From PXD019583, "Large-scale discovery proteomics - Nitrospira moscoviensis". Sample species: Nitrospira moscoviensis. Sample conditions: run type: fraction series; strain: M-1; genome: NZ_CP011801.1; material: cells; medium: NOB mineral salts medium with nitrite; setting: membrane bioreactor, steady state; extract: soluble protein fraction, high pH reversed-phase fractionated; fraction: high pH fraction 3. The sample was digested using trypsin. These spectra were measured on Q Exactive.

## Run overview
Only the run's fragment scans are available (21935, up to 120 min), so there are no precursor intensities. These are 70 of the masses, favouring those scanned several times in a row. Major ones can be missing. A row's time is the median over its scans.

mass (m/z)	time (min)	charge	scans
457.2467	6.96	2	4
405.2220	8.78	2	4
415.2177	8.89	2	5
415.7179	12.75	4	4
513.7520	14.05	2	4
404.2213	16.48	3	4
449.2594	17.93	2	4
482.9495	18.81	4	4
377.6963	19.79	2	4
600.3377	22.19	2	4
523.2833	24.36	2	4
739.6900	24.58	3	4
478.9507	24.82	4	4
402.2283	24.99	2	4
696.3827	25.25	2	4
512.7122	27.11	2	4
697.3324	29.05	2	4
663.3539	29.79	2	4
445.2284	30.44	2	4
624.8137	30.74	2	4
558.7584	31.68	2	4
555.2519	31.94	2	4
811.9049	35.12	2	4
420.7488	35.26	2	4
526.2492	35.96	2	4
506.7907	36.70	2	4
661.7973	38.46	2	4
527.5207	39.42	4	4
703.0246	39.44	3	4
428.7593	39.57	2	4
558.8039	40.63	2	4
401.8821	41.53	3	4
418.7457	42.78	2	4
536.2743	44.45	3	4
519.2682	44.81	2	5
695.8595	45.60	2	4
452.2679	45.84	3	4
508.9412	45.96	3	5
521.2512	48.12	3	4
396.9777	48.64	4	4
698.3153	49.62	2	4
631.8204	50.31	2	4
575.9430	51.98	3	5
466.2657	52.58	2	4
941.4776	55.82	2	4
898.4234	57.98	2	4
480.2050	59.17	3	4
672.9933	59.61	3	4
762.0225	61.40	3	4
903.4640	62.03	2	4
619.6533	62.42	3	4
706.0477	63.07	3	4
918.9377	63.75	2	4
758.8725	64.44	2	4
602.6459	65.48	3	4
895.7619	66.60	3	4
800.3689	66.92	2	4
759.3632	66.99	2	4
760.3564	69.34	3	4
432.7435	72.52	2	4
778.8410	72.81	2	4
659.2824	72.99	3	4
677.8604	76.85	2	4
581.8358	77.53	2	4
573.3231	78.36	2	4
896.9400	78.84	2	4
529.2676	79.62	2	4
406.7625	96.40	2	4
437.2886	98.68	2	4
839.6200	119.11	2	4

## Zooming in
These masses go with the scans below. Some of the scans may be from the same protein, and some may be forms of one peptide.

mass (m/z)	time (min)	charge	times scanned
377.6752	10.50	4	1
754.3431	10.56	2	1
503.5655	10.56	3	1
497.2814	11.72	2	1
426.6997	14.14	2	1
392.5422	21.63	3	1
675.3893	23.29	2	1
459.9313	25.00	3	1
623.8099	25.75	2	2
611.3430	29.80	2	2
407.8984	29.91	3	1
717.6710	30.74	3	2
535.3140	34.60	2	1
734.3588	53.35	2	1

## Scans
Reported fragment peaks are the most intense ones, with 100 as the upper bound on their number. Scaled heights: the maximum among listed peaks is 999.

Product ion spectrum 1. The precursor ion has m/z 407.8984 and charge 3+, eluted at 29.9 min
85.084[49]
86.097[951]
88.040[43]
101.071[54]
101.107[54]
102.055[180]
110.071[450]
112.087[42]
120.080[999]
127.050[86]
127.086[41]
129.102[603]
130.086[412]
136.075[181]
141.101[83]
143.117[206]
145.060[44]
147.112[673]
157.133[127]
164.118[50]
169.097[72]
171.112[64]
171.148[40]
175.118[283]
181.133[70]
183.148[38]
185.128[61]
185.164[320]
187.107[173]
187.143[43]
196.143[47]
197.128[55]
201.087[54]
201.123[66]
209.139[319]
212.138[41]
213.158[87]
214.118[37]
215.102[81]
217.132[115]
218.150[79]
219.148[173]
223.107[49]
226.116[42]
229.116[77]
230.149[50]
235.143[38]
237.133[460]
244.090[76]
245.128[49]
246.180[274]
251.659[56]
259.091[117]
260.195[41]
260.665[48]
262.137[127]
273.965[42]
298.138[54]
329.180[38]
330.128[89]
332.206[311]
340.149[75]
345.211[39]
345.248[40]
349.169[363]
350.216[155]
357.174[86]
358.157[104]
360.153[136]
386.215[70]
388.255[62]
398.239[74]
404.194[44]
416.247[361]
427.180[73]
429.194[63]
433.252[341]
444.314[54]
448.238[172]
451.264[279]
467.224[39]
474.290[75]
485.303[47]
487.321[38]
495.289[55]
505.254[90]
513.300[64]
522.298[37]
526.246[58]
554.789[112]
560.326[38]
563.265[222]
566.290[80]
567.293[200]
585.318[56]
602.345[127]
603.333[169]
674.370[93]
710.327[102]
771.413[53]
Identified fragments: y1 = 147.112 | y2 = 246.180 | y3 = 345.248 | y4 = 474.290 | y5 = 603.333 | y6 = 674.370 | y7 = 771.413 | y7^2 = 386.215 | b2 = 237.133 | b3 = 350.216 | b4 = 451.264 | y1-H2O = 129.102 | y1-NH3 = 130.086 | y5-H2O = 585.318 | b3-H2O = 332.206 | b4-H2O = 433.252 | b4-H2O^2 = 217.132 | a2 = 209.139 | internal PAE = 298.138 | internal AEE = 330.128 | internal EEV-H2O = 340.149 | internal EEV = 358.157 | internal PAEE = 427.180 | internal AEEV = 429.194 | internal PAEEV = 526.246 | immonium L/I = 86.097 | immonium K = 101.107 | immonium E = 102.055 | immonium H = 110.071
Candidates:
1. HVLTPAEEVVK [0.99]
From: DUF465 domain-containing protein (NITMOv2_1470, A0A0K2GBD3)
Looks chimeric with: KTSVPFDVSDK (3+, m/z 408.21): b2 = 230.149 | y2 = 262.137 | y3 = 349.169 | b4 = 416.247 | y4 = 448.238 | b5 = 513.300 | y5 = 563.265 | y6 = 710.327

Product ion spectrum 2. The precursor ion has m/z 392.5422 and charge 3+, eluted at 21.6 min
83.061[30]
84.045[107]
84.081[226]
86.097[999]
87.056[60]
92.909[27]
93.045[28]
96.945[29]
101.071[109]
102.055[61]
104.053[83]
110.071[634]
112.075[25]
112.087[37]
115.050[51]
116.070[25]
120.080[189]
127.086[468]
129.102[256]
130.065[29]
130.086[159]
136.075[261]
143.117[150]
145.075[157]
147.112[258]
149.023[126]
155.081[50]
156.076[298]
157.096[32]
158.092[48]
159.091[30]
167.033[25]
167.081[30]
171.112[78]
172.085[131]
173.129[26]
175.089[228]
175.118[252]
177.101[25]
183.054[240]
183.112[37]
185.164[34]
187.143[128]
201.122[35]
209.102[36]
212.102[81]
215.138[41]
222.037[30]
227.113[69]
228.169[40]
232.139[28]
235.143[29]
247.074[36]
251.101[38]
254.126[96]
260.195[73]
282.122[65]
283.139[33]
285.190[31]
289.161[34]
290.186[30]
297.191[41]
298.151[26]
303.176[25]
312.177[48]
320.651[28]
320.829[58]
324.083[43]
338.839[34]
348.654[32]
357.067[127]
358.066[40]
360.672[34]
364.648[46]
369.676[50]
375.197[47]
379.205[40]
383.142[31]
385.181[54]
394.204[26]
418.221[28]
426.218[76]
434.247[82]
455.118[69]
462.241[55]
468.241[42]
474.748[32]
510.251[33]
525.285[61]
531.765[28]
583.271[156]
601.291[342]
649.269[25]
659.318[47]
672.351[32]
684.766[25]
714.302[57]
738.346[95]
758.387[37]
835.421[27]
Identified fragments: y1 = 175.118 | y3 = 375.197 | y5 = 601.291 | y6 = 738.346 | y6^2 = 369.676 | y7^2 = 426.218 | y8^2 = 474.748 | y10^2 = 531.765 | b2 = 171.112 | y1-NH3 = 158.092 | y5-H2O = 583.271 | y6-H2O^2 = 360.672 | a2 = 143.117 | internal GGP = 212.102 | immonium E-H2O = 84.045 | immonium L/I = 86.097 | immonium E = 102.055 | immonium H = 110.071 | immonium R-NH3 = 112.087
Candidates:
1. LGGPLHPEAER [0.99]
From: Uncharacterized protein (NITMOv2_0261, A0A0K2G6Z1)

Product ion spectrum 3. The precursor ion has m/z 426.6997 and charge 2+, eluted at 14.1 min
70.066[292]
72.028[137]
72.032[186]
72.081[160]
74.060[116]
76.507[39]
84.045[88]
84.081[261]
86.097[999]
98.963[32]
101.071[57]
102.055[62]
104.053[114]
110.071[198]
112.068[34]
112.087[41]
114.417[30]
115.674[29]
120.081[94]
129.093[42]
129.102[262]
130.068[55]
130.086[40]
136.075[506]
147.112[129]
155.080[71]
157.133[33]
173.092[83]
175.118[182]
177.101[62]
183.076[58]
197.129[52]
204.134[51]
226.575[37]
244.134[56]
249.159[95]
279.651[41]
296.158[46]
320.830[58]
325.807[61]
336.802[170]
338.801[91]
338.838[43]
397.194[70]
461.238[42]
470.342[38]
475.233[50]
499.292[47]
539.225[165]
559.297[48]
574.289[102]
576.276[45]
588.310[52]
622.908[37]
Identified fragments: y1 = 147.112 | y2 = 204.134 | y5 = 539.225 | y1-H2O = 129.102 | y1-NH3 = 130.086 | y5-CH4SO = 475.233 | b2-H2O = 183.076 | b3-H2O = 296.158 | a1 = 102.055 | a2 = 173.092 | immonium E-H2O = 84.045 | immonium K-NH3 = 84.081 | immonium L/I = 86.097 | immonium M = 104.053
Candidates:
1. EALGM[Oxidation]MGK [0.50]
2. EALGMM[Oxidation]GK [0.40]
From: 4-hydroxy-tetrahydrodipicolinate synthase (dapA, A0A0K2G8B5)

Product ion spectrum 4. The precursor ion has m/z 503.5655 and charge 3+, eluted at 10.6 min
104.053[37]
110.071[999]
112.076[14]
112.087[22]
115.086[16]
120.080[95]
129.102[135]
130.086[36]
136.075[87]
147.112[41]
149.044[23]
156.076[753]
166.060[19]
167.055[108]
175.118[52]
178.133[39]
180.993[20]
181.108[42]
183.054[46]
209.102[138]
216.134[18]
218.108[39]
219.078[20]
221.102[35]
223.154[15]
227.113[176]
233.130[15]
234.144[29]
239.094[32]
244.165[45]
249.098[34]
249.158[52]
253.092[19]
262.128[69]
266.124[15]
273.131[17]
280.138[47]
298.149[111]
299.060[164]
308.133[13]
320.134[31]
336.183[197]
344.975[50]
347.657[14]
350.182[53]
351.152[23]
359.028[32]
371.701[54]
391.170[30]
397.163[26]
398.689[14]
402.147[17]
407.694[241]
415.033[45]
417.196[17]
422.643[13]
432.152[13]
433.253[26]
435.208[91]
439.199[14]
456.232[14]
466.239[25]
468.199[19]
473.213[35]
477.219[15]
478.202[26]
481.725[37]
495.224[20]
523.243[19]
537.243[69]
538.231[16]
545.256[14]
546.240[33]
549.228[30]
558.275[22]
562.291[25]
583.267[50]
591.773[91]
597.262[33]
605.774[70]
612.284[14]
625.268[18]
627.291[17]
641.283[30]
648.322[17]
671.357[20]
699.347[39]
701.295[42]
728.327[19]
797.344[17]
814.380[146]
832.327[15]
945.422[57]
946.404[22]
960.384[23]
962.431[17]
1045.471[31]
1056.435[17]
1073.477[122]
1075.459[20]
Identified fragments: y1 = 156.076 | y2 = 227.113 | y3 = 298.149 | y4 = 435.208 | y4^2 = 218.108 | y6^2 = 347.657 | b3 = 433.253 | b4 = 562.291 | b5 = 699.347 | b5^2 = 350.182 | b6 = 814.380 | b6^2 = 407.694 | b7 = 945.422 | b7^2 = 473.213 | b8 = 1073.477 | b8^2 = 537.243 | b9^2 = 605.774 | b10^2 = 641.283 | y2-H2O = 209.102 | y3-H2O = 280.138 | y4-H2O = 417.196 | y5-NH3 = 546.240 | b6-H2O^2 = 398.689 | b9-NH3^2 = 597.262 | a2 = 249.158 | a5 = 671.357 | internal HD = 253.092 | internal QH = 266.124 | internal MQH = 397.163 | internal MQHA = 468.199 | internal REHD = 538.231 | immonium M = 104.053 | immonium H = 110.071 | immonium R-NH3 = 112.087 | immonium Y = 136.075
Candidates:
1. LYREHDMQHAAH picked at isotope +1 [0.99]
From: DUF465 domain-containing protein (NITMOv2_1470, A0A0K2GBD3)

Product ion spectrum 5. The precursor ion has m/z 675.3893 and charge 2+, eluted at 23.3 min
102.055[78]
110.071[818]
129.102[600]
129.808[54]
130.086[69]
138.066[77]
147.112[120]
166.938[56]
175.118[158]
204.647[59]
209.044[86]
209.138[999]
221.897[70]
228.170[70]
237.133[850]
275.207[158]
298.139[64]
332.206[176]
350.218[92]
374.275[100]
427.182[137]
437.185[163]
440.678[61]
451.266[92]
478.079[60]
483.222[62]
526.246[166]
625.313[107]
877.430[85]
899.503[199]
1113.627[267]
Against scan 1, the neutral mass is about 128.09 Da heavier. The peaks in common include that scan's b2, b3, b4 and y1. Shifted by that mass: that scan's y2 to 374.275 (y3 here), y7 to 899.503 (y8 here).
Identified fragments: y1 = 147.112 | y2 = 275.207 | y3 = 374.275 | y8 = 899.503 | y10 = 1113.627 | b2 = 237.133 | b3 = 350.218 | b4 = 451.266 | b8 = 877.430 | y1-H2O = 129.102 | y1-NH3 = 130.086 | b3-H2O = 332.206 | a2 = 209.138 | internal VK = 228.170 | internal PAE = 298.139 | internal PAEE = 427.182 | internal PAEEV = 526.246 | internal PAEEVV = 625.313 | immonium E = 102.055 | immonium H = 110.071
Candidates:
1. HVLTPAEEVVKK [0.99]
From: DUF465 domain-containing protein (NITMOv2_1470, A0A0K2GBD3)

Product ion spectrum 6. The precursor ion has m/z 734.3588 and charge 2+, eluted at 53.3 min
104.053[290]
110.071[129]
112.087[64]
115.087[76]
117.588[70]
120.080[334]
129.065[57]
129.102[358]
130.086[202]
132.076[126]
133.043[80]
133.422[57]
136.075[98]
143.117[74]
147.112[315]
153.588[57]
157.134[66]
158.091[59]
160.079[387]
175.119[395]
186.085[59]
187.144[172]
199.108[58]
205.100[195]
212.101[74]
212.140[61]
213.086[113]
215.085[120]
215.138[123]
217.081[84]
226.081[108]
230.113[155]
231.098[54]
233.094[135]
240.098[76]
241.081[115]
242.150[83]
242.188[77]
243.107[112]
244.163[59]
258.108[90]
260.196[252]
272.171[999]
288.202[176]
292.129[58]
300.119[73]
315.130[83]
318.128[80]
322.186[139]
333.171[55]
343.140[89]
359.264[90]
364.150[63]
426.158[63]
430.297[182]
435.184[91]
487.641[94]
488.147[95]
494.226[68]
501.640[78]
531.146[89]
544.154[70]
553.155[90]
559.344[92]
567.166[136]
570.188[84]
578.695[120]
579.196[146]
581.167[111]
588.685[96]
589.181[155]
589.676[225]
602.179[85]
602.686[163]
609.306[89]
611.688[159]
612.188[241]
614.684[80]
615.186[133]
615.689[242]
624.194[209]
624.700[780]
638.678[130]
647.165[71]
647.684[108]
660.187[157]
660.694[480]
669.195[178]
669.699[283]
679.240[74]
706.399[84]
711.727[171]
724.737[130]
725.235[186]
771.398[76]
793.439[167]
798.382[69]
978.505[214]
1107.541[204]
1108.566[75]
Identified fragments: y1 = 147.112 | y2 = 260.196 | y3 = 359.264 | y4 = 430.297 | y5 = 559.344 | y6 = 706.399 | y7 = 793.439 | b2 = 233.094 | y1-H2O = 129.102 | y1-NH3 = 130.086 | y11-H2O^2 = 609.306 | b2-H2O = 215.085 | b3-H2O = 343.140 | a2 = 205.100 | immonium M = 104.053 | immonium F = 120.080
Candidates:
1. MTQEGQSFEAVLK [0.99]
From: Homoserine dehydrogenase (hom, A0A0K2GJN8)

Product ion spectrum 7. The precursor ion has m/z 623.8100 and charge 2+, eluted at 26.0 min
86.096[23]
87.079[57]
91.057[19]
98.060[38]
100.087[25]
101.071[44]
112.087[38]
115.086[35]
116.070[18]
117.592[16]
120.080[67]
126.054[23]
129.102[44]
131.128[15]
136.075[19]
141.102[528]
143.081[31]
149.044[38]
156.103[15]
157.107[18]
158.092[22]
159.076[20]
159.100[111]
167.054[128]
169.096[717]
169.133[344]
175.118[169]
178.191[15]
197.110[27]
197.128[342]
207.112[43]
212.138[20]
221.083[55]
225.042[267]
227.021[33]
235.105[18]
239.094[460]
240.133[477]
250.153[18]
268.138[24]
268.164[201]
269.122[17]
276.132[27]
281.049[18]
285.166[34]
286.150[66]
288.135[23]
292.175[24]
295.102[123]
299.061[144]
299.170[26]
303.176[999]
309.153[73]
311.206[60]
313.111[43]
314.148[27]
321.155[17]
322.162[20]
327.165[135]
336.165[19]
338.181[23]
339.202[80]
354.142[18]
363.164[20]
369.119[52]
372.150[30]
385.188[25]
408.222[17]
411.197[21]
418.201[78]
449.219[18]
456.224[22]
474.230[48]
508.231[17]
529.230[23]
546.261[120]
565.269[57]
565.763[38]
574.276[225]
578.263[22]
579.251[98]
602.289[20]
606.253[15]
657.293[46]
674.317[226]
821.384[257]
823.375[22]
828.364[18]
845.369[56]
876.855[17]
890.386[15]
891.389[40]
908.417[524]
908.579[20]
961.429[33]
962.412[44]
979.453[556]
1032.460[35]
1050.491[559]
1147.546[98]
Identified fragments: y1 = 175.118 | y2 = 303.176 | y3 = 418.201 | y4 = 546.261 | y5 = 674.317 | y6 = 821.384 | y6^2 = 411.197 | y7 = 908.417 | y8 = 979.453 | y9 = 1050.491 | y10 = 1147.546 | y10^2 = 574.276 | b2 = 197.128 | b3 = 268.164 | b4 = 339.202 | y1-H2O = 157.107 | y1-NH3 = 158.092 | y2-H2O = 285.166 | y2-NH3 = 286.150 | y4-NH3 = 529.230 | y5-NH3 = 657.293 | y7-NH3 = 891.389 | y10-H2O^2 = 565.269 | y10-NH3^2 = 565.763 | b3-H2O = 250.153 | b5-H2O = 408.222 | a2 = 169.133 | a4 = 311.206 | internal AA-CO = 115.086 | internal PA-CO = 141.102 | internal AA = 143.081 | internal AS = 159.076 | internal PA = 169.096 | internal SF-CO = 207.112 | internal SF = 235.105 | internal PAA = 240.133 | internal FQ = 276.132 | internal PAAS = 327.165 | internal SFQ = 363.164 | internal QQD = 372.150 | internal PAASF = 474.230 | internal PAASFQ = 602.289 | immonium Q = 101.071 | immonium R-NH3 = 112.087 | immonium F = 120.080
Candidates:
1. VPAASFQQDQR [0.99]
From: Homoserine dehydrogenase (hom, A0A0K2GJN8)

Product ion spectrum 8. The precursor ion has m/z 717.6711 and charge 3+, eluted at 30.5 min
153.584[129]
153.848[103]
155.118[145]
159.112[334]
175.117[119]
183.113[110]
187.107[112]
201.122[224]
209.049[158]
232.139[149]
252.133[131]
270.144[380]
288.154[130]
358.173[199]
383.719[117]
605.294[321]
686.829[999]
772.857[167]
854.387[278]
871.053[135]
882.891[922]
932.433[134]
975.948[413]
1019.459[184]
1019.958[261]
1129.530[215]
Identified fragments: y1 = 175.117 | y2 = 232.139 | y11 = 1129.530 | y13^2 = 686.829 | y15^2 = 772.857 | y16^2 = 854.387 | y17^2 = 882.891 | y18^2 = 932.433 | y19^2 = 975.948 | y20^2 = 1019.459 | b2 = 201.122 | b3 = 288.154 | b2-H2O = 183.113 | b3-H2O = 270.144 | internal SV-CO = 159.112 | internal SV = 187.107 | internal AANT = 358.173 | y20^2 13C = 1019.958
Candidates:
1. LSSVGYGDSRPAAANTNEEGR [0.99]
From: OmpA-like domain-containing protein (NITMOv2_0169, A0A0K2G6X2)

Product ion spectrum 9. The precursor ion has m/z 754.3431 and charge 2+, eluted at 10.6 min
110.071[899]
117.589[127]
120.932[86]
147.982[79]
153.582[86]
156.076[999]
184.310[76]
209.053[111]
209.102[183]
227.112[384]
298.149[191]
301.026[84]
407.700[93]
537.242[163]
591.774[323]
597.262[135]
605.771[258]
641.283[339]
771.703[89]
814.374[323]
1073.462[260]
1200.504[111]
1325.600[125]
Identified fragments: y1 = 156.076 | y2 = 227.112 | y3 = 298.149 | b6 = 814.374 | b6^2 = 407.700 | b8 = 1073.462 | b8^2 = 537.242 | b9^2 = 605.771 | b10^2 = 641.283 | y2-H2O = 209.102 | b9-NH3^2 = 597.262 | immonium H = 110.071
Candidates:
1. LYREHDMQHAAH [0.90]
From: DUF465 domain-containing protein (NITMOv2_1470, A0A0K2GBD3)

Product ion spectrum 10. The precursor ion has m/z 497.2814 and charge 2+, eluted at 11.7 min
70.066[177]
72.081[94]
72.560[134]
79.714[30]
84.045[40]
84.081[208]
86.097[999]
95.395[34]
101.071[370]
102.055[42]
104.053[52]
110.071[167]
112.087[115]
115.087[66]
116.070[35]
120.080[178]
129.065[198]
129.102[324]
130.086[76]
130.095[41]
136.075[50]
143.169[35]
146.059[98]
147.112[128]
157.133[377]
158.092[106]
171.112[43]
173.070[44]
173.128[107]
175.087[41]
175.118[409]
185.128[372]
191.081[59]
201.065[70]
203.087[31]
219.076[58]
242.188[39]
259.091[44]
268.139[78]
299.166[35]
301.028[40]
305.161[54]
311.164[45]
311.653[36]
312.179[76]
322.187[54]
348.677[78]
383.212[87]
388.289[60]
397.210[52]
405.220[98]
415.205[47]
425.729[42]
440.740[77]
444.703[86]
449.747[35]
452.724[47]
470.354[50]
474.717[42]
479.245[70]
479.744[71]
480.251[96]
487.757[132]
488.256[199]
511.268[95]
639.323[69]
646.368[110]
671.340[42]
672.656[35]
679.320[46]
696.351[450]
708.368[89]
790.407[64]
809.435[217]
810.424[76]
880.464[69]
Identified fragments: y1 = 175.118 | y2 = 312.179 | y3 = 383.212 | y4 = 511.268 | y5 = 639.323 | y6 = 696.351 | y6^2 = 348.677 | y7 = 809.435 | y7^2 = 405.220 | y8 = 880.464 | y8^2 = 440.740 | b2 = 185.128 | y1-NH3 = 158.092 | y5-NH3^2 = 311.653 | y6-NH3 = 679.320 | a2 = 157.133 | internal LG = 171.112 | immonium Q-NH3 = 84.045 | immonium L/I = 86.097 | immonium Q = 101.071 | immonium H = 110.071 | immonium R-NH3 = 112.087
Candidates:
1. LALGQQAHR [0.99]
From: Uncharacterized protein (NITMOv2_0261, A0A0K2G6Z1)

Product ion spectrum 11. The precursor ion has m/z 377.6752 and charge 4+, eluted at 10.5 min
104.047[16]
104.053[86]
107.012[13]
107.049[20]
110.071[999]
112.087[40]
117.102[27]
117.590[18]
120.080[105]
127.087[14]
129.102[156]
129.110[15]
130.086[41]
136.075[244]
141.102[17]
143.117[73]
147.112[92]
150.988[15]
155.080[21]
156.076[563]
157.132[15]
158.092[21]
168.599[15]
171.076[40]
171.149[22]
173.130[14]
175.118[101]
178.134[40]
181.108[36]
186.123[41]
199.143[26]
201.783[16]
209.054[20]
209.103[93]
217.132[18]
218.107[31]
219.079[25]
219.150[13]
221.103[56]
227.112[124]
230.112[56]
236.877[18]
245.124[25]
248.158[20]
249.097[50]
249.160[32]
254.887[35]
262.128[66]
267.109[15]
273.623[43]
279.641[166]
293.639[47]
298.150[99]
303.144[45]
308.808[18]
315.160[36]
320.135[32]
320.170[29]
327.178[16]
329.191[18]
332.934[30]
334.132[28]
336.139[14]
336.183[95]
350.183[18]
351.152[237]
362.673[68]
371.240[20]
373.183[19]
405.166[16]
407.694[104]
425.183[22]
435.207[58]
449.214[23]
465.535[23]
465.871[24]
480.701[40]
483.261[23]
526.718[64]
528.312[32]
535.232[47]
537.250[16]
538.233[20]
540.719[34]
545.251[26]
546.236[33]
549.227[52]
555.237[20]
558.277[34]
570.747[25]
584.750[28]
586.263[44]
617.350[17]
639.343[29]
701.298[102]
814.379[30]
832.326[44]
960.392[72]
The same neutral mass as scan 9, at another charge and at about the same time. The peaks in common include that scan's b6, b6^2, b8^2, y1, y2 and y3.
Identified fragments: y1 = 156.076 | y2 = 227.112 | y3 = 298.150 | y4 = 435.207 | y4^2 = 218.107 | y7^2 = 405.166 | y11^3 = 465.535 | b3^2 = 217.132 | b5^2 = 350.183 | b6 = 814.379 | b6^2 = 407.694 | b8^2 = 537.250 | y2-H2O = 209.103 | y5-NH3 = 546.236 | y5-NH3^2 = 273.623 | a2 = 249.160 | internal EH-H2O = 249.097 | internal EH = 267.109 | internal YR = 320.170 | internal YRE = 449.214 | internal REHD = 538.233 | immonium M = 104.053 | immonium H = 110.071 | immonium R-NH3 = 112.087 | immonium Y = 136.075 | y11^3 13C = 465.871
Candidates:
1. LYREHDMQHAAH [0.99]
From: DUF465 domain-containing protein (NITMOv2_1470, A0A0K2GBD3)

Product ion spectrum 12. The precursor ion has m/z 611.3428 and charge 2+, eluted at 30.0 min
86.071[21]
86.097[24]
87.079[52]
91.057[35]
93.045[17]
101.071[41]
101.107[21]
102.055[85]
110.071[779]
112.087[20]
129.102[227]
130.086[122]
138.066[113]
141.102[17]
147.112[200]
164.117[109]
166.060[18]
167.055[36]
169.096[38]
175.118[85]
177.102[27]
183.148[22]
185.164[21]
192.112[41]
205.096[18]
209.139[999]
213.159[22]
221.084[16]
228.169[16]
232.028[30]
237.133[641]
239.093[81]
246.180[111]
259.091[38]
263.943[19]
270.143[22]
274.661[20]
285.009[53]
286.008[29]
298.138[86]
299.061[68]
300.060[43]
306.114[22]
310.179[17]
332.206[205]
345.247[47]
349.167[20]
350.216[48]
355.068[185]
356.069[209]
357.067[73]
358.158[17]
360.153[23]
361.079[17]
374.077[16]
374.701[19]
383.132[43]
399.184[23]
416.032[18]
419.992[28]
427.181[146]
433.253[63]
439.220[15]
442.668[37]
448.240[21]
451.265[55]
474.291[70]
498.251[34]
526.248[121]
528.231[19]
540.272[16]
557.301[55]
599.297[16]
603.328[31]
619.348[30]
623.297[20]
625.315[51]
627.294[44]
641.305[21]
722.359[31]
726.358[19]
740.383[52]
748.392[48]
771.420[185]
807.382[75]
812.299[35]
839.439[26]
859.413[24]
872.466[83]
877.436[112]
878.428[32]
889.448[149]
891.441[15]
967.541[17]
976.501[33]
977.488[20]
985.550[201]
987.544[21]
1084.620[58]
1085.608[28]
The same neutral mass as scan 1, in a different charge state and at about the same time. Recurring here: that scan's b3, b4, y1, y2, y3, y4, y5 and y7.
Identified fragments: y1 = 147.112 | y2 = 246.180 | y3 = 345.247 | y4 = 474.291 | y5 = 603.328 | y7 = 771.420 | y8 = 872.466 | y9 = 985.550 | y10 = 1084.620 | b2 = 237.133 | b3 = 350.216 | b4 = 451.265 | b5^2 = 274.661 | b6 = 619.348 | b6^2 = 310.179 | b7 = 748.392 | b7^2 = 374.701 | b8 = 877.436 | b8^2 = 439.220 | b9 = 976.501 | y1-H2O = 129.102 | y1-NH3 = 130.086 | y2-H2O = 228.169 | y9-H2O = 967.541 | b3-H2O = 332.206 | b4-H2O = 433.253 | a2 = 209.139 | internal PA-CO = 141.102 | internal PA = 169.096 | internal VL-CO = 185.164 | internal VL = 213.159 | internal EE = 259.091 | internal TPA = 270.143 | internal PAE = 298.138 | internal EEV = 358.158 | internal TPAE = 399.184 | internal PAEE = 427.181 | internal PAEEV = 526.248 | internal PAEEVV = 625.315 | immonium L/I = 86.097 | immonium K = 101.107 | immonium E = 102.055 | immonium H = 110.071
Candidates:
1. HVLTPAEEVVK [0.99]
From: DUF465 domain-containing protein (NITMOv2_1470, A0A0K2GBD3)

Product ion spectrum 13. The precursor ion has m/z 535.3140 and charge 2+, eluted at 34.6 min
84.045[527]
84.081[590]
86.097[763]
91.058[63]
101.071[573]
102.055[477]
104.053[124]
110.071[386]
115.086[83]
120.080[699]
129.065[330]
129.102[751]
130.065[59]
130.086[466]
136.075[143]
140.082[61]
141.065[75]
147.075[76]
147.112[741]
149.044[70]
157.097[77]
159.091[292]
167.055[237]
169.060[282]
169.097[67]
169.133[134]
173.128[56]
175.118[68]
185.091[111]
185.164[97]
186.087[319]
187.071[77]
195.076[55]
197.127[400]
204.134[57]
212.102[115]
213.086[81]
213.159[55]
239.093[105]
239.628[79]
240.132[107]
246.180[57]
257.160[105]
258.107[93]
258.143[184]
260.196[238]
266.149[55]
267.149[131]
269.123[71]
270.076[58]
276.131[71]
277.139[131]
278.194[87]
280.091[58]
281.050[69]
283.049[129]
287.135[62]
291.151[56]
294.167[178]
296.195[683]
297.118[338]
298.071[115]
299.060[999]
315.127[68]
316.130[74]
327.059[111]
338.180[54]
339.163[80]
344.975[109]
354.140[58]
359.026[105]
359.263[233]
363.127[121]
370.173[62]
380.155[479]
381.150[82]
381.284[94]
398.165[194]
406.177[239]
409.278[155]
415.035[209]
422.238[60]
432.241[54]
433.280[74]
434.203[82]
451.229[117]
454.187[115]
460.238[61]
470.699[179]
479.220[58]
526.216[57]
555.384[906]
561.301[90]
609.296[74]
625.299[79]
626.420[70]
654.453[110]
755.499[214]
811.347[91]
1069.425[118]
Identified fragments: y1 = 147.112 | y2 = 260.196 | y3 = 359.263 | y5 = 555.384 | y5^2 = 278.194 | y6 = 654.453 | y7 = 755.499 | b2 = 187.071 | b3 = 315.127 | y1-H2O = 129.102 | y1-NH3 = 130.086 | y8-H2O^2 = 433.280 | b2-H2O = 169.060 | b3-H2O = 297.118 | b4-H2O = 398.165 | a1 = 102.055 | a3 = 287.135 | internal VPV = 296.195 | internal PVVI = 409.278 | immonium E-H2O = 84.045 | immonium K-NH3 = 84.081 | immonium L/I = 86.097 | immonium Q = 101.071
Candidates:
1. EGQTVPVVIK [0.99]
From: Homoserine dehydrogenase (hom, A0A0K2GJN8)

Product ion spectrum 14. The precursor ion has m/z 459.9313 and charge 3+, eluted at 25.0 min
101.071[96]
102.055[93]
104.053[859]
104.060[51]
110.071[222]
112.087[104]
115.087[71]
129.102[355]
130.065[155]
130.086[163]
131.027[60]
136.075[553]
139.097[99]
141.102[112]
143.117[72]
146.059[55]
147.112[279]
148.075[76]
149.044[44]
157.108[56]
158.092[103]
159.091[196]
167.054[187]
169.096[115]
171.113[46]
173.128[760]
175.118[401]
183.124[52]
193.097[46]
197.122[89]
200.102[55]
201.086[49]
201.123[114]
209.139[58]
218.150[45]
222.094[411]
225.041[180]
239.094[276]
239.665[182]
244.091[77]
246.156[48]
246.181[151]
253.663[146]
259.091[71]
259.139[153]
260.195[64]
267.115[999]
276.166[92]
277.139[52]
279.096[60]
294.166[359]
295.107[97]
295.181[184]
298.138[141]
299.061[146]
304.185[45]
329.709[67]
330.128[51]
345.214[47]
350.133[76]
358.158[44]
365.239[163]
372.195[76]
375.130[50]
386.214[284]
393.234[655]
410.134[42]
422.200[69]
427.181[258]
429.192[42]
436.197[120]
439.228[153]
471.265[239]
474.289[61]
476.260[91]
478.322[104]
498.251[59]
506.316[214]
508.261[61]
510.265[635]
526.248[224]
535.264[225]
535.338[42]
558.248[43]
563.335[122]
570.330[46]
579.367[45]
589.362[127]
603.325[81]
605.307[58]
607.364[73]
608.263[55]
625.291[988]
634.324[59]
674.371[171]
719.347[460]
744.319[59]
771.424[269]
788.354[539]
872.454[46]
Against scan 1, this peptide measures about 156.10 Da heavier. Recurring here: that scan's y1, y2, y4, y5, y6, y7 and y7^2. Moved by the same mass: that scan's b2 to 393.234 (b3 here), b3 to 506.316 (b4 here), b4 to 607.364 (b5 here).
Identified fragments: y1 = 147.112 | y2 = 246.181 | y3^2 = 173.128 | y4 = 474.289 | y5 = 603.325 | y6 = 674.371 | y7 = 771.424 | y7^2 = 386.214 | b2 = 294.166 | b3 = 393.234 | b3^2 = 197.122 | b4 = 506.316 | b4^2 = 253.663 | b5 = 607.364 | b5^2 = 304.185 | y1-H2O = 129.102 | y1-NH3 = 130.086 | b2-NH3 = 277.139 | b5-H2O^2 = 295.181 | b9-H2O^2 = 508.261 | a3 = 365.239 | a4 = 478.322 | a5 = 579.367 | internal PAE = 298.138 | internal AEE = 330.128 | internal EEV = 358.158 | internal PAEE = 427.181 | internal PAEEV = 526.248 | immonium E = 102.055 | immonium H = 110.071 | immonium R-NH3 = 112.087
Candidates:
1. RHVLTPAEEVVK [0.99]
From: DUF465 domain-containing protein (NITMOv2_1470, A0A0K2GBD3)
Looks chimeric with: MYDAYTR (2+, m/z 460.20): y1 = 175.118 | y2 = 276.166 | b2 = 295.107 | b3 = 410.134 | y3 = 439.228 | y4 = 510.265 | y5 = 625.291 | y6 = 788.354

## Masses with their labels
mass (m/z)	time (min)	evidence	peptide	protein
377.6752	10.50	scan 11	LYREHDMQHAAH	DUF465 domain-containing protein (A0A0K2GBD3)
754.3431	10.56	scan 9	LYREHDMQHAAH	DUF465 domain-containing protein (A0A0K2GBD3)
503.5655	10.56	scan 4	LYREHDMQHAAH picked at isotope +1	DUF465 domain-containing protein (A0A0K2GBD3)
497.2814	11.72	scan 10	LALGQQAHR	Uncharacterized protein (A0A0K2G6Z1)
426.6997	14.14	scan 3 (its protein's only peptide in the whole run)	EALGM[Oxidation]MGK (site uncertain)	dapA (rests on one peptide)
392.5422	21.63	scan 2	LGGPLHPEAER	Uncharacterized protein (A0A0K2G6Z1)
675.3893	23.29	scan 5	HVLTPAEEVVKK	DUF465 domain-containing protein (A0A0K2GBD3)
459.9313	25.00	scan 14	RHVLTPAEEVVK	DUF465 domain-containing protein (A0A0K2GBD3)
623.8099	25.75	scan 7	VPAASFQQDQR	hom
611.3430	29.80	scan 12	HVLTPAEEVVK	DUF465 domain-containing protein (A0A0K2GBD3)
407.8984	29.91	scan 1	HVLTPAEEVVK	DUF465 domain-containing protein (A0A0K2GBD3)
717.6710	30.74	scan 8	LSSVGYGDSRPAAANTNEEGR	OmpA-like domain-containing protein (A0A0K2G6X2)
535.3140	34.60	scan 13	EGQTVPVVIK	hom
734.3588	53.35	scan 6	MTQEGQSFEAVLK	hom

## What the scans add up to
- Scans 1, 4, 5, 9, 11, 12 and 14: 4 peptides of DUF465 domain-containing protein (NITMOv2_1470, A0A0K2GBD3). These scans cover residues 38-50 and 69-80 of its 80 residues.
- Scans 2 and 10: 2 peptides of Uncharacterized protein (NITMOv2_0261, A0A0K2G6Z1). These scans cover residues 64-72 and 185-195 of its 425 residues.
- Scans 6, 7 and 13: 3 peptides of Homoserine dehydrogenase (hom, A0A0K2GJN8). These scans cover residues 170-182, 330-340 and 392-401 of its 437 residues.